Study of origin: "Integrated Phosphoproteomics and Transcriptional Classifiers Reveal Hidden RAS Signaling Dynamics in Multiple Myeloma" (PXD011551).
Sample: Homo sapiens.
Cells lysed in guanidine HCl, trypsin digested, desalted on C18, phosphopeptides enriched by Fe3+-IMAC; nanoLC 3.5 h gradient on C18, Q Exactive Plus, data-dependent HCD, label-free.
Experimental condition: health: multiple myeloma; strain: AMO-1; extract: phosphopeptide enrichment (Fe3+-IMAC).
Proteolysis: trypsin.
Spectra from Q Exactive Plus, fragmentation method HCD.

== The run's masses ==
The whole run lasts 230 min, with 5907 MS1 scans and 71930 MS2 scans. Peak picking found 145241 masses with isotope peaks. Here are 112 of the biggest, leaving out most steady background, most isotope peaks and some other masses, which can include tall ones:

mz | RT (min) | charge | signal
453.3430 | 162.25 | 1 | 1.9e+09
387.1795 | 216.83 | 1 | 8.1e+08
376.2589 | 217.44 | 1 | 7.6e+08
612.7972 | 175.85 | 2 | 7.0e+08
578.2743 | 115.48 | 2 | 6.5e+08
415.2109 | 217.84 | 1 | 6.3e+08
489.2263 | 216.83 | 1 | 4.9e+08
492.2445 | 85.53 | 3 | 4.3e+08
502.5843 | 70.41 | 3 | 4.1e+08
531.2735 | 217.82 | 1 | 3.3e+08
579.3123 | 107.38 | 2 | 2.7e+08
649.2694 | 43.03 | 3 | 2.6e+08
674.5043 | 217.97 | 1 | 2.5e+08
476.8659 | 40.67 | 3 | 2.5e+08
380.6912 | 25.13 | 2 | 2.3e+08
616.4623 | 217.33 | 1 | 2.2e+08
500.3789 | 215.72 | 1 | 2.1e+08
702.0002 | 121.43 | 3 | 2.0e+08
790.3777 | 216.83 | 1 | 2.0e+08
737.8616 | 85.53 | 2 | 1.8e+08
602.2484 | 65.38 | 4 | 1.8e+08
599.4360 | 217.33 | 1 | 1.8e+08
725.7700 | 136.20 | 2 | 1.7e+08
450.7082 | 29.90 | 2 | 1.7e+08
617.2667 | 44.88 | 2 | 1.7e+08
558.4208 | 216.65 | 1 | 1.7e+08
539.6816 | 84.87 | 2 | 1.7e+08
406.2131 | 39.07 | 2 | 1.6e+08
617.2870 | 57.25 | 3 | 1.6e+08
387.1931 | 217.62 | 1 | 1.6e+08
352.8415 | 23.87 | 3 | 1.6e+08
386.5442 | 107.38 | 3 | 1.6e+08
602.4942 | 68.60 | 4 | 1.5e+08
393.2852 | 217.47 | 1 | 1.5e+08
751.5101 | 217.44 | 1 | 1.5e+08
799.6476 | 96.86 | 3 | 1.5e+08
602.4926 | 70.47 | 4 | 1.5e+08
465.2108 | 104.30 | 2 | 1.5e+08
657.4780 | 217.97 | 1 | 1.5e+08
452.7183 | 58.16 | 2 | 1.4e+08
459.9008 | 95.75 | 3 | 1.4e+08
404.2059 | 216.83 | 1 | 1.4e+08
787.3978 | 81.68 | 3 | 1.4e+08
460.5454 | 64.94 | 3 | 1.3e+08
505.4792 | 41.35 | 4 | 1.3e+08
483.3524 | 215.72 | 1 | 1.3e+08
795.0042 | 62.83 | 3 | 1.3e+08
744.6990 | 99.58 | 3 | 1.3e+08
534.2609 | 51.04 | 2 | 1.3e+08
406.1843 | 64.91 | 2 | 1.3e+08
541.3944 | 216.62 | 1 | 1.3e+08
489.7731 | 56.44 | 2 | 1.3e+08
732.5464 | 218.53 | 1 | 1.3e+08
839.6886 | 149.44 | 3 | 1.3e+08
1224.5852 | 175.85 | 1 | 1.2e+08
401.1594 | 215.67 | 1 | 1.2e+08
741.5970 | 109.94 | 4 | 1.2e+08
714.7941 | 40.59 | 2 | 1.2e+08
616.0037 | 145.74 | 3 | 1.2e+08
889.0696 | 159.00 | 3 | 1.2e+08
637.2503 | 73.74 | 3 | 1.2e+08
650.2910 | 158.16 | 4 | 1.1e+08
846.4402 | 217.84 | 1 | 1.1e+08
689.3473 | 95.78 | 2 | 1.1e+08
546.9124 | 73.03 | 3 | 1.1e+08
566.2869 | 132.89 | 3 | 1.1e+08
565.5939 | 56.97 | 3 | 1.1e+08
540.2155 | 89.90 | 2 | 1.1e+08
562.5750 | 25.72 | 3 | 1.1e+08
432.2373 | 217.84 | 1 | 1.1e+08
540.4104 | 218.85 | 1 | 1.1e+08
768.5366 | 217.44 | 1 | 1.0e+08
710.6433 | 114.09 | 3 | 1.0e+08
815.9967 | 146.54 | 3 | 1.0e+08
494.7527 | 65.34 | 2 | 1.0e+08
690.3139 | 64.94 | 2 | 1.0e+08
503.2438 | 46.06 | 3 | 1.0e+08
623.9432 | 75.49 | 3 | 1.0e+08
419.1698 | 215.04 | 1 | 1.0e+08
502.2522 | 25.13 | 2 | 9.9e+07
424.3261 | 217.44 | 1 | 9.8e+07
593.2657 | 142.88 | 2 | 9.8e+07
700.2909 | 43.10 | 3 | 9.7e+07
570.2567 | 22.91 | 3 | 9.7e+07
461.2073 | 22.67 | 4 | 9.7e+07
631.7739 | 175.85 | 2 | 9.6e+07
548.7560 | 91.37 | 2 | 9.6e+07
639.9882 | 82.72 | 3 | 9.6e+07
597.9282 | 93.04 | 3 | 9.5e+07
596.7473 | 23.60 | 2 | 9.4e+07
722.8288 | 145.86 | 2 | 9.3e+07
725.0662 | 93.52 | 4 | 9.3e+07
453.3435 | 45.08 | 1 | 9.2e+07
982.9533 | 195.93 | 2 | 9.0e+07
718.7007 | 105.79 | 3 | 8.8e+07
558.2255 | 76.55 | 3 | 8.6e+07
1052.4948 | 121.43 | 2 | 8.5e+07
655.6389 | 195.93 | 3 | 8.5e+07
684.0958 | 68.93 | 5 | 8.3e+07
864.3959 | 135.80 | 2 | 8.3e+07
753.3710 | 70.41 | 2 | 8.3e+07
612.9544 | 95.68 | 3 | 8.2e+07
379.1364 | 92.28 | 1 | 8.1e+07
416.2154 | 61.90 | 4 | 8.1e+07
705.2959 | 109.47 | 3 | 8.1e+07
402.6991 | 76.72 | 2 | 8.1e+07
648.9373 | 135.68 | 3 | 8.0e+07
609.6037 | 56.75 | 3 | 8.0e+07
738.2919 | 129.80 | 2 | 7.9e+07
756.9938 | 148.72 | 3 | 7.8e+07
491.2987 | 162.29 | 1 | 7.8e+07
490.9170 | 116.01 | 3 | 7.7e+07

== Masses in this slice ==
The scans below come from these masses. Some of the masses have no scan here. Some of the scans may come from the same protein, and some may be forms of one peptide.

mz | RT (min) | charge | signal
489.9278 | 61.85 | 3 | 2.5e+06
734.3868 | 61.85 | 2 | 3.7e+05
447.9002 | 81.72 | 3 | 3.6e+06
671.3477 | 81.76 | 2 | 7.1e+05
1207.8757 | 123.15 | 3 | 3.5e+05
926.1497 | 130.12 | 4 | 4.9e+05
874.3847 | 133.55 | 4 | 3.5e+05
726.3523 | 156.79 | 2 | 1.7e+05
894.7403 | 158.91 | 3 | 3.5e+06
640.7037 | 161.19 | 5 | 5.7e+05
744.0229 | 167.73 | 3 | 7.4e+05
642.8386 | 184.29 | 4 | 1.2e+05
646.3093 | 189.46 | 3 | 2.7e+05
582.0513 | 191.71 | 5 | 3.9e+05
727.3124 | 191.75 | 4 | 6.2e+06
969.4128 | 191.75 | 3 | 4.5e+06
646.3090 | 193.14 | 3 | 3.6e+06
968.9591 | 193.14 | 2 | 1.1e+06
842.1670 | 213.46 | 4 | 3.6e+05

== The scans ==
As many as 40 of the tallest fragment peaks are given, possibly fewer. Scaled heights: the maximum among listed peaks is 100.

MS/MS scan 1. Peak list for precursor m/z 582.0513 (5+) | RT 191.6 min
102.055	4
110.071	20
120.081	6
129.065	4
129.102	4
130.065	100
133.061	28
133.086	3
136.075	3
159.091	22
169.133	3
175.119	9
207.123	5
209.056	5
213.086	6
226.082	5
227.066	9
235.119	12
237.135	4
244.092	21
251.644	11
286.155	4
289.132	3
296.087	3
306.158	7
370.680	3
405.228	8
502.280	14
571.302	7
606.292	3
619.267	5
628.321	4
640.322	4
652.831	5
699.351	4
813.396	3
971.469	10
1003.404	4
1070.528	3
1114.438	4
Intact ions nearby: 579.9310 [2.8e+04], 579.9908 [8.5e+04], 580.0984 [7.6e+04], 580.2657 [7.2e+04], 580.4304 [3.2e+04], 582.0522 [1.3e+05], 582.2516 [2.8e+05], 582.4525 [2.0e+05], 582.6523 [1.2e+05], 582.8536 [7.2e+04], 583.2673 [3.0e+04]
Best hit: DQEPDVHYDFEPHVSANAWS[+79.9663]PVMR, 90%
Annotated peaks:
  102.06 E immonium
  110.07 H immonium
  120.08 F immonium
  136.08 Y immonium
  159.09 W immonium
  175.12 y1
  226.08 b2-H2O
  227.07 b2-NH3
  244.09 b2
  251.64 y4 2+
  286.16 y5-H3PO4 2+
  289.13 y2-NH3
  306.16 y2
  405.23 y3
  502.28 y4
  571.30 y5-H3PO4

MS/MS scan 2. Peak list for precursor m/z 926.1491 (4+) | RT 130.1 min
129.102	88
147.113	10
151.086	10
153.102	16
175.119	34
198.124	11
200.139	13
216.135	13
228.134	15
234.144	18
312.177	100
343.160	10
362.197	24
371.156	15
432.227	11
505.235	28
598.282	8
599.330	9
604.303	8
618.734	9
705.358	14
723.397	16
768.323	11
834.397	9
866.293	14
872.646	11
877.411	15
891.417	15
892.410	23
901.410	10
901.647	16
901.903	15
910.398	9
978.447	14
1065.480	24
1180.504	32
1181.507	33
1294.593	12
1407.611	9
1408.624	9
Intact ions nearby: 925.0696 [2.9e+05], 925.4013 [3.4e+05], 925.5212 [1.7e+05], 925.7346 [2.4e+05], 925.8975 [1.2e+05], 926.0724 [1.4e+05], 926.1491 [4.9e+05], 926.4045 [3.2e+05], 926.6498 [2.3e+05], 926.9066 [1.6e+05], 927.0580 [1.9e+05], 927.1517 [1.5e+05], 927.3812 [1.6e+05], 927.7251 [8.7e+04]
Best hit: KSSFNVSDVARPEAAGS[+79.9663]PPEEGGC[+57.0215]TEGT[+79.9663]PAKDHR via the M+1 peak, 20%; KSSFNVS[+79.9663]DVARPEAAGSPPEEGGC[+57.0215]TEGT[+79.9663]PAKDHR via the M+1 peak, 15%; KSS[+79.9663]FNVSDVARPEAAGSPPEEGGC[+57.0215]TEGT[+79.9663]PAKDHR via the M+1 peak, 15%
These differ only in where the modification sits.
Annotated peaks (first sequence):
  175.12 y1
  198.12 b2-H2O
  216.14 b2
  312.18 y2
  362.20 y6 2+
  432.23 b4-H2O
  723.40 y6
  892.41 b17 2+
  901.41 parent-H3PO4 4+
  910.40 y17-H3PO4 2+

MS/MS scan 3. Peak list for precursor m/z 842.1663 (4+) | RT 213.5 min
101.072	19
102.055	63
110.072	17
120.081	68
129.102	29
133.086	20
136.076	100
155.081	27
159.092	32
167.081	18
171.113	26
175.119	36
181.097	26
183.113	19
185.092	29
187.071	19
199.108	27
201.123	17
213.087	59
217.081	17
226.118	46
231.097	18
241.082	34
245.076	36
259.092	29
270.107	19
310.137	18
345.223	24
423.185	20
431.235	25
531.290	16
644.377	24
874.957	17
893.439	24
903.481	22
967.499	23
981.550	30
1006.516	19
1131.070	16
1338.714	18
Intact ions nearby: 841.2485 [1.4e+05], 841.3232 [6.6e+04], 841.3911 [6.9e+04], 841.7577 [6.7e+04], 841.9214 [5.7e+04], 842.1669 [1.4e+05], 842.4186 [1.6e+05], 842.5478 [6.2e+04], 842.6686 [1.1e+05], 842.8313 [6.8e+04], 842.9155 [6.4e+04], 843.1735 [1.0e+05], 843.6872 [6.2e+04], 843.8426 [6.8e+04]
Best hit: S[+79.9663]PLTAASPGELPTEGAGPDVVEDISHLLADVAR via the M+1 peak, 45%; SPLTAAS[+79.9663]PGELPTEGAGPDVVEDISHLLADVAR via the M+1 peak, 35%; SPLT[+79.9663]AASPGELPTEGAGPDVVEDISHLLADVAR via the M+1 peak, 10%
These differ only in where the modification sits.
Annotated peaks (first sequence):
  102.06 E immonium
  110.07 H immonium
  167.08 b2-H3PO4
  175.12 y1
  226.12 internal AGP
  270.11 internal GPD
  345.22 y3
  531.29 y5
  644.38 y6
  874.96 y16 2+
  893.44 b10-H3PO4
  903.48 y17 2+
  967.50 y19 2+
  981.55 y9
  1006.52 b11-H3PO4
  1131.07 y22 2+
  1338.71 y12

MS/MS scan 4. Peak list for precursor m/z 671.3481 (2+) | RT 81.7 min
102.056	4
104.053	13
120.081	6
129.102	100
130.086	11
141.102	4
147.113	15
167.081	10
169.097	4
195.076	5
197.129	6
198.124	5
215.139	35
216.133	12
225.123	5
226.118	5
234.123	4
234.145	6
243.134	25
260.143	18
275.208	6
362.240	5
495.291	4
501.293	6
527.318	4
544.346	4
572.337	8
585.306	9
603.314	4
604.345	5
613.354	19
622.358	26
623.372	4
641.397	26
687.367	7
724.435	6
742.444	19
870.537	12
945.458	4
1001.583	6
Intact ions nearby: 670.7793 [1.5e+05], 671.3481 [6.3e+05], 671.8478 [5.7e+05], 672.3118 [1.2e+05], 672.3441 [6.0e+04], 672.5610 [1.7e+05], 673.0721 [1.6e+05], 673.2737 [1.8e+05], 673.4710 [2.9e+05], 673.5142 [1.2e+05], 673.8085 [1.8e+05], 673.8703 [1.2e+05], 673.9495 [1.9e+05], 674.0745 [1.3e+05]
Best hit: ELMKTPS[+79.9663]ISKK, 95%
Annotated peaks:
  102.06 a1
  104.05 M immonium
  129.10 y1-H2O
  130.09 y1-NH3
  147.11 y1
  198.12 internal SK-H2O
  215.14 a2
  216.13 internal SK
  225.12 b2-H2O
  243.13 b2
  260.14 internal MK
  275.21 y2
  362.24 y3
  501.29 y9-H3PO4 2+
  544.35 y5-H3PO4
  585.31 b5-H2O
  603.31 b5
  622.36 parent-H3PO4 2+
  641.40 y6-H3PO4
  742.44 y7-H3PO4
  870.54 y8-H3PO4
  1001.58 y9-H3PO4

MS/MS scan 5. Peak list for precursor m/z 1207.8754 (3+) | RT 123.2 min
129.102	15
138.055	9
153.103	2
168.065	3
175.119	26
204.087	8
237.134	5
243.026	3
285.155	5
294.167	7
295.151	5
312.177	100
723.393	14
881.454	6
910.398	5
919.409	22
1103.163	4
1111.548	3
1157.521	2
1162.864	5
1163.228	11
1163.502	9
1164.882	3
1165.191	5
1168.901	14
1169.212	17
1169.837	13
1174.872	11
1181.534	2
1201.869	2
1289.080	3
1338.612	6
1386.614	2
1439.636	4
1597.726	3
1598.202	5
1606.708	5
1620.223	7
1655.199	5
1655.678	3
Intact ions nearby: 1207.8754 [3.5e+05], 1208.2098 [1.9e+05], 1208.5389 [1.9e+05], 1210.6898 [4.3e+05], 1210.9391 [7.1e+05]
Best hit: KSS[+79.9663]FNVSDVARPEAAGSPPEEGGC[+57.0215]TEGTPAKDHR via the M+1 peak, 45%; KS[+79.9663]SFNVSDVARPEAAGSPPEEGGC[+57.0215]TEGTPAKDHR via the M+1 peak, 30%; KSS[+79.9663]FN[+0.9840]VSDVARPEAAGSPPEEGGC[+57.0215]TEGTPAKDHR, 5%
Annotated peaks (first sequence):
  175.12 y1
  285.16 b3-H3PO4
  294.17 y2-H2O
  295.15 y2-NH3
  312.18 y2
  723.39 y6
  881.45 y8
  910.40 y17-H2O 2+
  919.41 y17 2+
  1111.55 y10
  1174.87 parent-H3PO4 3+
  1201.87 parent-NH3 3+
  1289.08 y25 2+
  1338.61 y26 2+
  1439.64 y28 2+
  1597.73 b31 2+
  1655.20 b32 2+

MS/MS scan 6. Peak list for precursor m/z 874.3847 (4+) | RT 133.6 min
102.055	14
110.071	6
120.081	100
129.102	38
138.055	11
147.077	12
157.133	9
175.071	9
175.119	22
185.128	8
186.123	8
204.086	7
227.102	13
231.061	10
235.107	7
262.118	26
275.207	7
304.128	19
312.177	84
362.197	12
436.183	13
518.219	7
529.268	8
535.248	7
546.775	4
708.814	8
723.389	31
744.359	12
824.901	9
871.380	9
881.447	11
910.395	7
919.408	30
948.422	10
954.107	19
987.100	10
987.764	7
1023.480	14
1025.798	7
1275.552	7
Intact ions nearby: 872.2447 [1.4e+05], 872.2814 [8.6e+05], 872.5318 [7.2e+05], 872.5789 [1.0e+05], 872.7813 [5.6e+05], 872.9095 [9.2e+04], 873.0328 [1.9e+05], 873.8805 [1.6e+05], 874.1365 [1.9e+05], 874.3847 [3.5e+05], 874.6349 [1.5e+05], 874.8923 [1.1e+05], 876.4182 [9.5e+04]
Best hit: SSFNVSDVARPEAAGS[+79.9663]PPEEGGC[+57.0215]TEGTPAKDHR via the M+2 peak, 80%; SSFNVS[+79.9663]DVARPEAAGSPPEEGGC[+57.0215]TEGTPAKDHR via the M+2 peak, 10%
These differ only in where the modification sits.
Annotated peaks (first sequence):
  102.06 E immonium
  110.07 H immonium
  120.08 F immonium
  147.08 a2
  175.07 b2
  175.12 y1
  227.10 internal PE
  235.11 internal SF
  262.12 internal FN
  304.13 b3-H2O
  312.18 y2
  362.20 y6 2+
  436.18 b4
  518.22 b5-NH3
  535.25 b5
  723.39 y6
  881.45 y8
  910.40 y17-H2O 2+
  919.41 y17 2+

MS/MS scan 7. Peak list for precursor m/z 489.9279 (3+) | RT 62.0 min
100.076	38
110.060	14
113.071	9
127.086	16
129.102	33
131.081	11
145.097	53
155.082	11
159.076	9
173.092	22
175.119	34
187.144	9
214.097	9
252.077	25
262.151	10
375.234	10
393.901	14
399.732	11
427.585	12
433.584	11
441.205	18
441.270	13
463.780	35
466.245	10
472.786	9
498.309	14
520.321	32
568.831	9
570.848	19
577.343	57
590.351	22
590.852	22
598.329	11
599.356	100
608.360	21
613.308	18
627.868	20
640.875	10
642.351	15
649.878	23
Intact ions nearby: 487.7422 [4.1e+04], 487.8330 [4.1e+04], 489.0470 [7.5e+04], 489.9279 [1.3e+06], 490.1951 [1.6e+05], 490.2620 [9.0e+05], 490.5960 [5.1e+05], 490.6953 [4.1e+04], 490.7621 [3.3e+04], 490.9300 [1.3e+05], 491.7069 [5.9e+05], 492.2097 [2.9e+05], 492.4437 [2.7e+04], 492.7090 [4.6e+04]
Best hit: ATGTLKRPT[+79.9663]SLSR, 95%
Annotated peaks:
  131.08 internal TG-CO
  145.10 a2
  155.08 b2-H2O
  159.08 internal TG
  173.09 b2
  175.12 y1
  262.15 y2
  375.23 y3
  399.73 y7-H3PO4 2+
  463.78 y8-H3PO4 2+
  466.25 y12 3+
  520.32 y9-H3PO4 2+
  570.85 y10-H3PO4 2+
  599.36 y11-H3PO4 2+
  642.35 y6-H3PO4
  649.88 y12-H3PO4 2+

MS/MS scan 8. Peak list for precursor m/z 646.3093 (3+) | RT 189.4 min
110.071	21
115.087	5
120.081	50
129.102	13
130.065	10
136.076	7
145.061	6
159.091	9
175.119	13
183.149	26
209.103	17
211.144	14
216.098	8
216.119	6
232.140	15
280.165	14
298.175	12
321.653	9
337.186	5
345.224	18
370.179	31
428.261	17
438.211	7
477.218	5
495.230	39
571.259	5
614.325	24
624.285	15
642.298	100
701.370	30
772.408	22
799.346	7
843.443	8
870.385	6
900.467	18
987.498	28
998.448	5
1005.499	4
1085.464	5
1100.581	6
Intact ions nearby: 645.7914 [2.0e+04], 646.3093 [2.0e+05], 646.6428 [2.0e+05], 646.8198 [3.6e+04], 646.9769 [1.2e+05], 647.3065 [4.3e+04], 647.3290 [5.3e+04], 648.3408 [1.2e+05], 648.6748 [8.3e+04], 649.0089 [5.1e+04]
Best hit: HASAAGFPLSGAASWT[+79.9663]LGR, 90%; HASAAGFPLSGAAS[+79.9663]WTLGR, 10%
These differ only in where the modification sits.
Annotated peaks (first sequence):
  110.07 H immonium
  120.08 F immonium
  145.06 internal SG
  159.09 W immonium
  175.12 y1
  183.15 internal PL-CO
  209.10 b2
  211.14 internal PL
  216.10 internal SGA
  232.14 y2
  280.17 internal PLS-H2O
  298.18 internal PLS
  321.65 b7 2+
  345.22 y3
  370.18 b8 2+
  428.26 y4-H3PO4
  438.21 b5
  477.22 b6-H2O
  495.23 b6
  624.29 b7-H2O
  642.30 b7
  701.37 y6-H3PO4
  772.41 y7-H3PO4
  799.35 y6
  843.44 y8-H3PO4
  870.39 y7
  900.47 y9-H3PO4
  987.50 y10-H3PO4
  998.45 y9
  1100.58 y11-H3PO4

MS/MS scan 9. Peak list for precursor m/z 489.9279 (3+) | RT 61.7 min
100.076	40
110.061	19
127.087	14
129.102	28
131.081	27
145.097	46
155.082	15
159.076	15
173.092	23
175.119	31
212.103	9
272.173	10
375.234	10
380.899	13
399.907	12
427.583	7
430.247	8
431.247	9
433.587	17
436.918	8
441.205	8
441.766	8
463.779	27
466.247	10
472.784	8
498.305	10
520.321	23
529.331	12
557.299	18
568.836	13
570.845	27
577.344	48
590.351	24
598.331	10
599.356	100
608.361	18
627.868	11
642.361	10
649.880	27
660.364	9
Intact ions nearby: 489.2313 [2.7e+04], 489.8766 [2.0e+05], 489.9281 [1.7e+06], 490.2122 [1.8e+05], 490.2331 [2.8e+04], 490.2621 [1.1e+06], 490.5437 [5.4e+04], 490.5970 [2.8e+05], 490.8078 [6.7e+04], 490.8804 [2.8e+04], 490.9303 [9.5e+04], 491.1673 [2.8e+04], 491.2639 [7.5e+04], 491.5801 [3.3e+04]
Same precursor as scan 7 and at about the same time. A modification may sit on another residue here, which would move the fragments between the two sites. Recurring here: that scan's b2, y1, y3 and y12 3+.
Best hit: ATGT[+79.9663]LKRPTSLSR, 60%; ATGTLKRPT[+79.9663]SLSR, 30%
These differ only in where the modification sits.
Annotated peaks (first sequence):
  131.08 internal TG-CO
  145.10 a2
  155.08 b2-H2O
  159.08 internal TG
  173.09 b2
  175.12 y1
  212.10 b3-H2O
  375.23 y3
  463.78 y8-H2O 2+
  466.25 y12 3+
  472.78 y8 2+
  520.32 y9-H2O 2+
  529.33 y9 2+
  570.85 y10-H3PO4 2+
  599.36 y11-H3PO4 2+
  642.36 y6-H2O
  649.88 y12-H3PO4 2+
  660.36 y6

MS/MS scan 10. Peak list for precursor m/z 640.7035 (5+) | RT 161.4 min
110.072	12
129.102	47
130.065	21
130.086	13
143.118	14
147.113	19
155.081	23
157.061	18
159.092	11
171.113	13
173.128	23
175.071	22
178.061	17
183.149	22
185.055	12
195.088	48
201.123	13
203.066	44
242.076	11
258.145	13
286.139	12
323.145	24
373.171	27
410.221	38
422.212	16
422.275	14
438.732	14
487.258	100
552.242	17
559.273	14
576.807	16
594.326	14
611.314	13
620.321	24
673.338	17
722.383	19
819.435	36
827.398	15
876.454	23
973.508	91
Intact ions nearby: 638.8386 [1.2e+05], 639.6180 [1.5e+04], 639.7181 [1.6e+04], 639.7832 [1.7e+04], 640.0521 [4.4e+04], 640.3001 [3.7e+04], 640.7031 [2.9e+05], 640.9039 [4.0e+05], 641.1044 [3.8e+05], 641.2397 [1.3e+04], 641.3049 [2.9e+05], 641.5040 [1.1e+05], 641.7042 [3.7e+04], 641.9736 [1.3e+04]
Best hit: GHQVHKS[+79.9663]WPLSISDSDSGLDPGPGAGDFKK, 80%; GHQVHKSWPLS[+79.9663]ISDSDSGLDPGPGAGDFKK, 10%
These differ only in where the modification sits.
Annotated peaks (first sequence):
  110.07 H immonium
  129.10 y1-H2O
  130.09 y1-NH3
  143.12 internal GL-CO
  147.11 y1
  155.08 internal PG
  159.09 W immonium
  171.11 internal GL
  173.13 internal LS-CO
  175.07 internal SD-CO
  185.06 internal SD-H2O
  195.09 b2
  201.12 internal LS
  203.07 internal SD
  258.15 internal SGL
  286.14 internal GLD
  323.15 b3
  373.17 internal DSGL
  410.22 y8 2+
  422.21 b4
  422.28 y3
  438.73 y9 2+
  487.26 y10 2+
  559.27 b5
  576.81 b10-H3PO4 2+
  594.33 y5
  620.32 b11-H3PO4 2+
  673.34 y14 2+
  722.38 y7
  819.44 y8
  876.45 y9
  973.51 y10

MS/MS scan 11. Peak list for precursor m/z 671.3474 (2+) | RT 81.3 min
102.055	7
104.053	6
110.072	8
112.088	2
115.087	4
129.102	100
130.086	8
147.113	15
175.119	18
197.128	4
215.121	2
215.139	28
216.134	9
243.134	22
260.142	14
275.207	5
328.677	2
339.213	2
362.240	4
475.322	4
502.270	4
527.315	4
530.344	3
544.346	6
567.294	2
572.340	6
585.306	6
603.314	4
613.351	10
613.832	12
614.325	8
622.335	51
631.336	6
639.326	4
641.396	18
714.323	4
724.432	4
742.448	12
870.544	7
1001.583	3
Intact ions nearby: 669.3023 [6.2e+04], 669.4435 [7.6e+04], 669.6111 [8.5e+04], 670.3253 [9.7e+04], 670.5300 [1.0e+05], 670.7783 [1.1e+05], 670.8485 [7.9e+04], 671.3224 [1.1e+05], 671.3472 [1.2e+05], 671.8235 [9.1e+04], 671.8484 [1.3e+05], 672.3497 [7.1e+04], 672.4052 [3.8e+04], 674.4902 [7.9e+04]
Same precursor as scan 4 and at about the same time. Shared peaks include that scan's b2, b5, y1, y2 and y3.
Best hit: ELMKTPS[+79.9663]ISKK, 98%
Annotated peaks:
  102.06 a1
  104.05 M immonium
  129.10 y1-H2O
  130.09 y1-NH3
  147.11 y1
  215.14 a2
  243.13 b2
  275.21 y2
  362.24 y3
  475.32 y4
  502.27 b4
  544.35 y5-H3PO4
  585.31 b5-H2O
  603.31 b5
  641.40 y6-H3PO4
  742.45 y7-H3PO4
  870.54 y8-H3PO4
  1001.58 y9-H3PO4

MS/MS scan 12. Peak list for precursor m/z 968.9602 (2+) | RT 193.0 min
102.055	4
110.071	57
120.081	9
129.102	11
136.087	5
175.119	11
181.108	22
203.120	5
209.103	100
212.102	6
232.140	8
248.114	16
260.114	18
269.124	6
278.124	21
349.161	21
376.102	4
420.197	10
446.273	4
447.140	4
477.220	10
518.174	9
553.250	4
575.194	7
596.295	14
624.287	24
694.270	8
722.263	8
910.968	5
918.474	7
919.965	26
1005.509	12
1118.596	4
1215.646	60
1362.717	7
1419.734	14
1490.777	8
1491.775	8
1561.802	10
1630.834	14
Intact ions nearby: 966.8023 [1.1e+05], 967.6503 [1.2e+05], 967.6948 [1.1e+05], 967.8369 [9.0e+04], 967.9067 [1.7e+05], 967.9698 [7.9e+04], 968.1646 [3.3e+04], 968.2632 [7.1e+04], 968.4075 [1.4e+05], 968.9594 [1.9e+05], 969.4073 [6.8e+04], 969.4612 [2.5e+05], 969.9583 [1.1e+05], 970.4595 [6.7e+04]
The same neutral mass as scan 8, at another charge, but 4 min later. A modification may sit on another residue here, which would move the fragments between the two sites. The peaks in common include that scan's b2, y1 and y2.
Best hit: HAS[+79.9663]AAGFPLSGAASWTLGR, 99%
Annotated peaks:
  110.07 H immonium
  120.08 F immonium
  175.12 y1
  181.11 a2
  209.10 b2
  232.14 y2
  278.12 b3-H3PO4
  349.16 b4-H3PO4
  376.10 b3
  420.20 b5-H3PO4
  446.27 y4
  447.14 b4
  477.22 b6-H3PO4
  518.17 b5
  575.19 b6
  624.29 b7-H3PO4
  694.27 a7
  722.26 b7
  918.47 y9
  919.97 parent-H3PO4 2+
  1005.51 y10
  1118.60 y11
  1215.65 y12
  1362.72 y13
  1419.73 y14
  1490.78 y15
  1491.78 y15 isotope
  1561.80 y16
  1630.83 y17-H3PO4

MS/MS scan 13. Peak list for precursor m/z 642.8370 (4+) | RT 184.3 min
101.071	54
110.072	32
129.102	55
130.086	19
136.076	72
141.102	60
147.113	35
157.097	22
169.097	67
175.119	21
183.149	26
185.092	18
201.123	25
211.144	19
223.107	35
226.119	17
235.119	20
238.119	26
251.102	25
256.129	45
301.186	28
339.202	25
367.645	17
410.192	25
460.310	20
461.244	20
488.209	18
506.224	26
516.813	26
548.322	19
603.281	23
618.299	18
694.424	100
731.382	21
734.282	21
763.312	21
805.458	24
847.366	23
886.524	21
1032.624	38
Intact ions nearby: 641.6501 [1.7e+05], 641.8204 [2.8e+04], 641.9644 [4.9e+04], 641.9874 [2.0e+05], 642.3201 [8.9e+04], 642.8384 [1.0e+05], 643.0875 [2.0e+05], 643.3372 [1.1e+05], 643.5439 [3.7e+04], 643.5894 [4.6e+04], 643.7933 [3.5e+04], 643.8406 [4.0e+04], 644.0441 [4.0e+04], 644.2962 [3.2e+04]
Best hit: TS[+79.9663]SIHQLIAPASYSPIQPHSLIK, 40%; TSS[+79.9663]IHQLIAPASYSPIQPHSLIK, 30%; T[+79.9663]SSIHQLIAPASYSPIQPHSLIK, 20%
These differ only in where the modification sits.
Annotated peaks (first sequence):
  101.07 Q immonium
  110.07 H immonium
  129.10 y1-H2O
  130.09 y1-NH3
  136.08 Y immonium
  147.11 y1
  238.12 internal PAS-H2O
  256.13 internal PAS
  339.20 y6-NH3 2+
  367.65 b6 2+
  460.31 y4
  506.22 internal PASYS
  516.81 y9 2+
  694.42 y6
  734.28 b6
  805.46 y7-NH3
  847.37 b7
  1032.62 y9

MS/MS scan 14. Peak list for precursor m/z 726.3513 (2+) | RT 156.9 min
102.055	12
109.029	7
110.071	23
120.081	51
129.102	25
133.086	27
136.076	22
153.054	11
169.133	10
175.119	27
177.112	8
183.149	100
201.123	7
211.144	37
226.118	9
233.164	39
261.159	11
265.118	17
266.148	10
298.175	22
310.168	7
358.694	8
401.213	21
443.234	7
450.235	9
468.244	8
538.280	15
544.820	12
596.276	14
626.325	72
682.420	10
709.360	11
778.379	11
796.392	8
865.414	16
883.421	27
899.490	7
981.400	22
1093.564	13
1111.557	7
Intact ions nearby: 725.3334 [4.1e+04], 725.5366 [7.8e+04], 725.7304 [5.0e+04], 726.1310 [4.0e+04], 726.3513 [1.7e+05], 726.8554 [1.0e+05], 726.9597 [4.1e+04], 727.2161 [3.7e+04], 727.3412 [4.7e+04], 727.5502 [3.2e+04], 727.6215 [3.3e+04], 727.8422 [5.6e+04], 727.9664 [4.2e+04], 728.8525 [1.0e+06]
Best hit: FLPISST[+79.9663]PQPER, 90%
Annotated peaks:
  102.06 E immonium
  120.08 F immonium
  175.12 y1
  183.15 internal LP-CO
  201.12 internal IS
  211.14 internal LP
  226.12 internal PQ
  233.16 a2
  261.16 b2
  298.18 internal PIS
  401.21 y3
  596.28 y10 2+
  626.33 y5
  709.36 y6-H3PO4
  796.39 y7-H3PO4
  883.42 y8-H3PO4
  981.40 y8
  1093.56 y10-H3PO4

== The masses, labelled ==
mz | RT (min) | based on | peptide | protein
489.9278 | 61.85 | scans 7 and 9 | ATGTLKRPT[+79.9663]SLSR | ARHGAP45
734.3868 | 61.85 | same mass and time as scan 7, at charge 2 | ATGTLKRPT[+79.9663]SLSR | ARHGAP45
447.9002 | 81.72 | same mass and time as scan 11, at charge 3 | ELMKTPS[+79.9663]ISKK | ARHGAP45
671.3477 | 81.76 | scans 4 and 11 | ELMKTPS[+79.9663]ISKK | ARHGAP45
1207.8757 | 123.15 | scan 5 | KSS[+79.9663]FNVSDVARPEAAGSPPEEGGC[+57.0215]TEGTPAKDHR via the M+1 peak (modification uncertain) | ARHGAP45
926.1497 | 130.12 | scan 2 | KSSFNVSDVARPEAAGS[+79.9663]PPEEGGC[+57.0215]TEGT[+79.9663]PAKDHR via the M+1 peak (only a guess) | ARHGAP45, if the peptide is right
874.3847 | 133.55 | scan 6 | SSFNVSDVARPEAAGS[+79.9663]PPEEGGC[+57.0215]TEGTPAKDHR via the M+2 peak (site uncertain) | ARHGAP45
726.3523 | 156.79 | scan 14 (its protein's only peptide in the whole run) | FLPISST[+79.9663]PQPER | SPIRE1 (rests on one peptide)
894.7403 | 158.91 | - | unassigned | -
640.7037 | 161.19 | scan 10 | GHQVHKS[+79.9663]WPLSISDSDSGLDPGPGAGDFKK (site uncertain) | ARHGAP45
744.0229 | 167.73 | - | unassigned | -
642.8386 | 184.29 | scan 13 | TS[+79.9663]SIHQLIAPASYSPIQPHSLIK (site uncertain) | PHC3
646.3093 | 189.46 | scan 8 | HASAAGFPLSGAASWT[+79.9663]LGR (site uncertain) | ARHGAP45
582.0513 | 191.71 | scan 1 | DQEPDVHYDFEPHVSANAWS[+79.9663]PVMR | ARHGAP45
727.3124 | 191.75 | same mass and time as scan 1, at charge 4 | DQEPDVHYDFEPHVSANAWS[+79.9663]PVMR | ARHGAP45
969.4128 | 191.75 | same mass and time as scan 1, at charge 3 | DQEPDVHYDFEPHVSANAWS[+79.9663]PVMR | ARHGAP45
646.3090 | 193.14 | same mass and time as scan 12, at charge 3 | HAS[+79.9663]AAGFPLSGAASWTLGR | ARHGAP45
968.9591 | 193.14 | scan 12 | HAS[+79.9663]AAGFPLSGAASWTLGR | ARHGAP45
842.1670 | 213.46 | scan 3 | S[+79.9663]PLTAASPGELPTEGAGPDVVEDISHLLADVAR via the M+1 peak (site uncertain) | ARHGAP45

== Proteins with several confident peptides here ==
- Scans 1, 3, 4, 5, 6, 7, 8, 9, 10, 11 and 12: 8 peptides of Rho GTPase-activating protein 45 (ARHGAP45, Q92619). These scans cover residues 8-18, 58-89, 93-125, 550-573, 576-609 and 613-642 of its 1136 residues. Scan 2 may belong here too.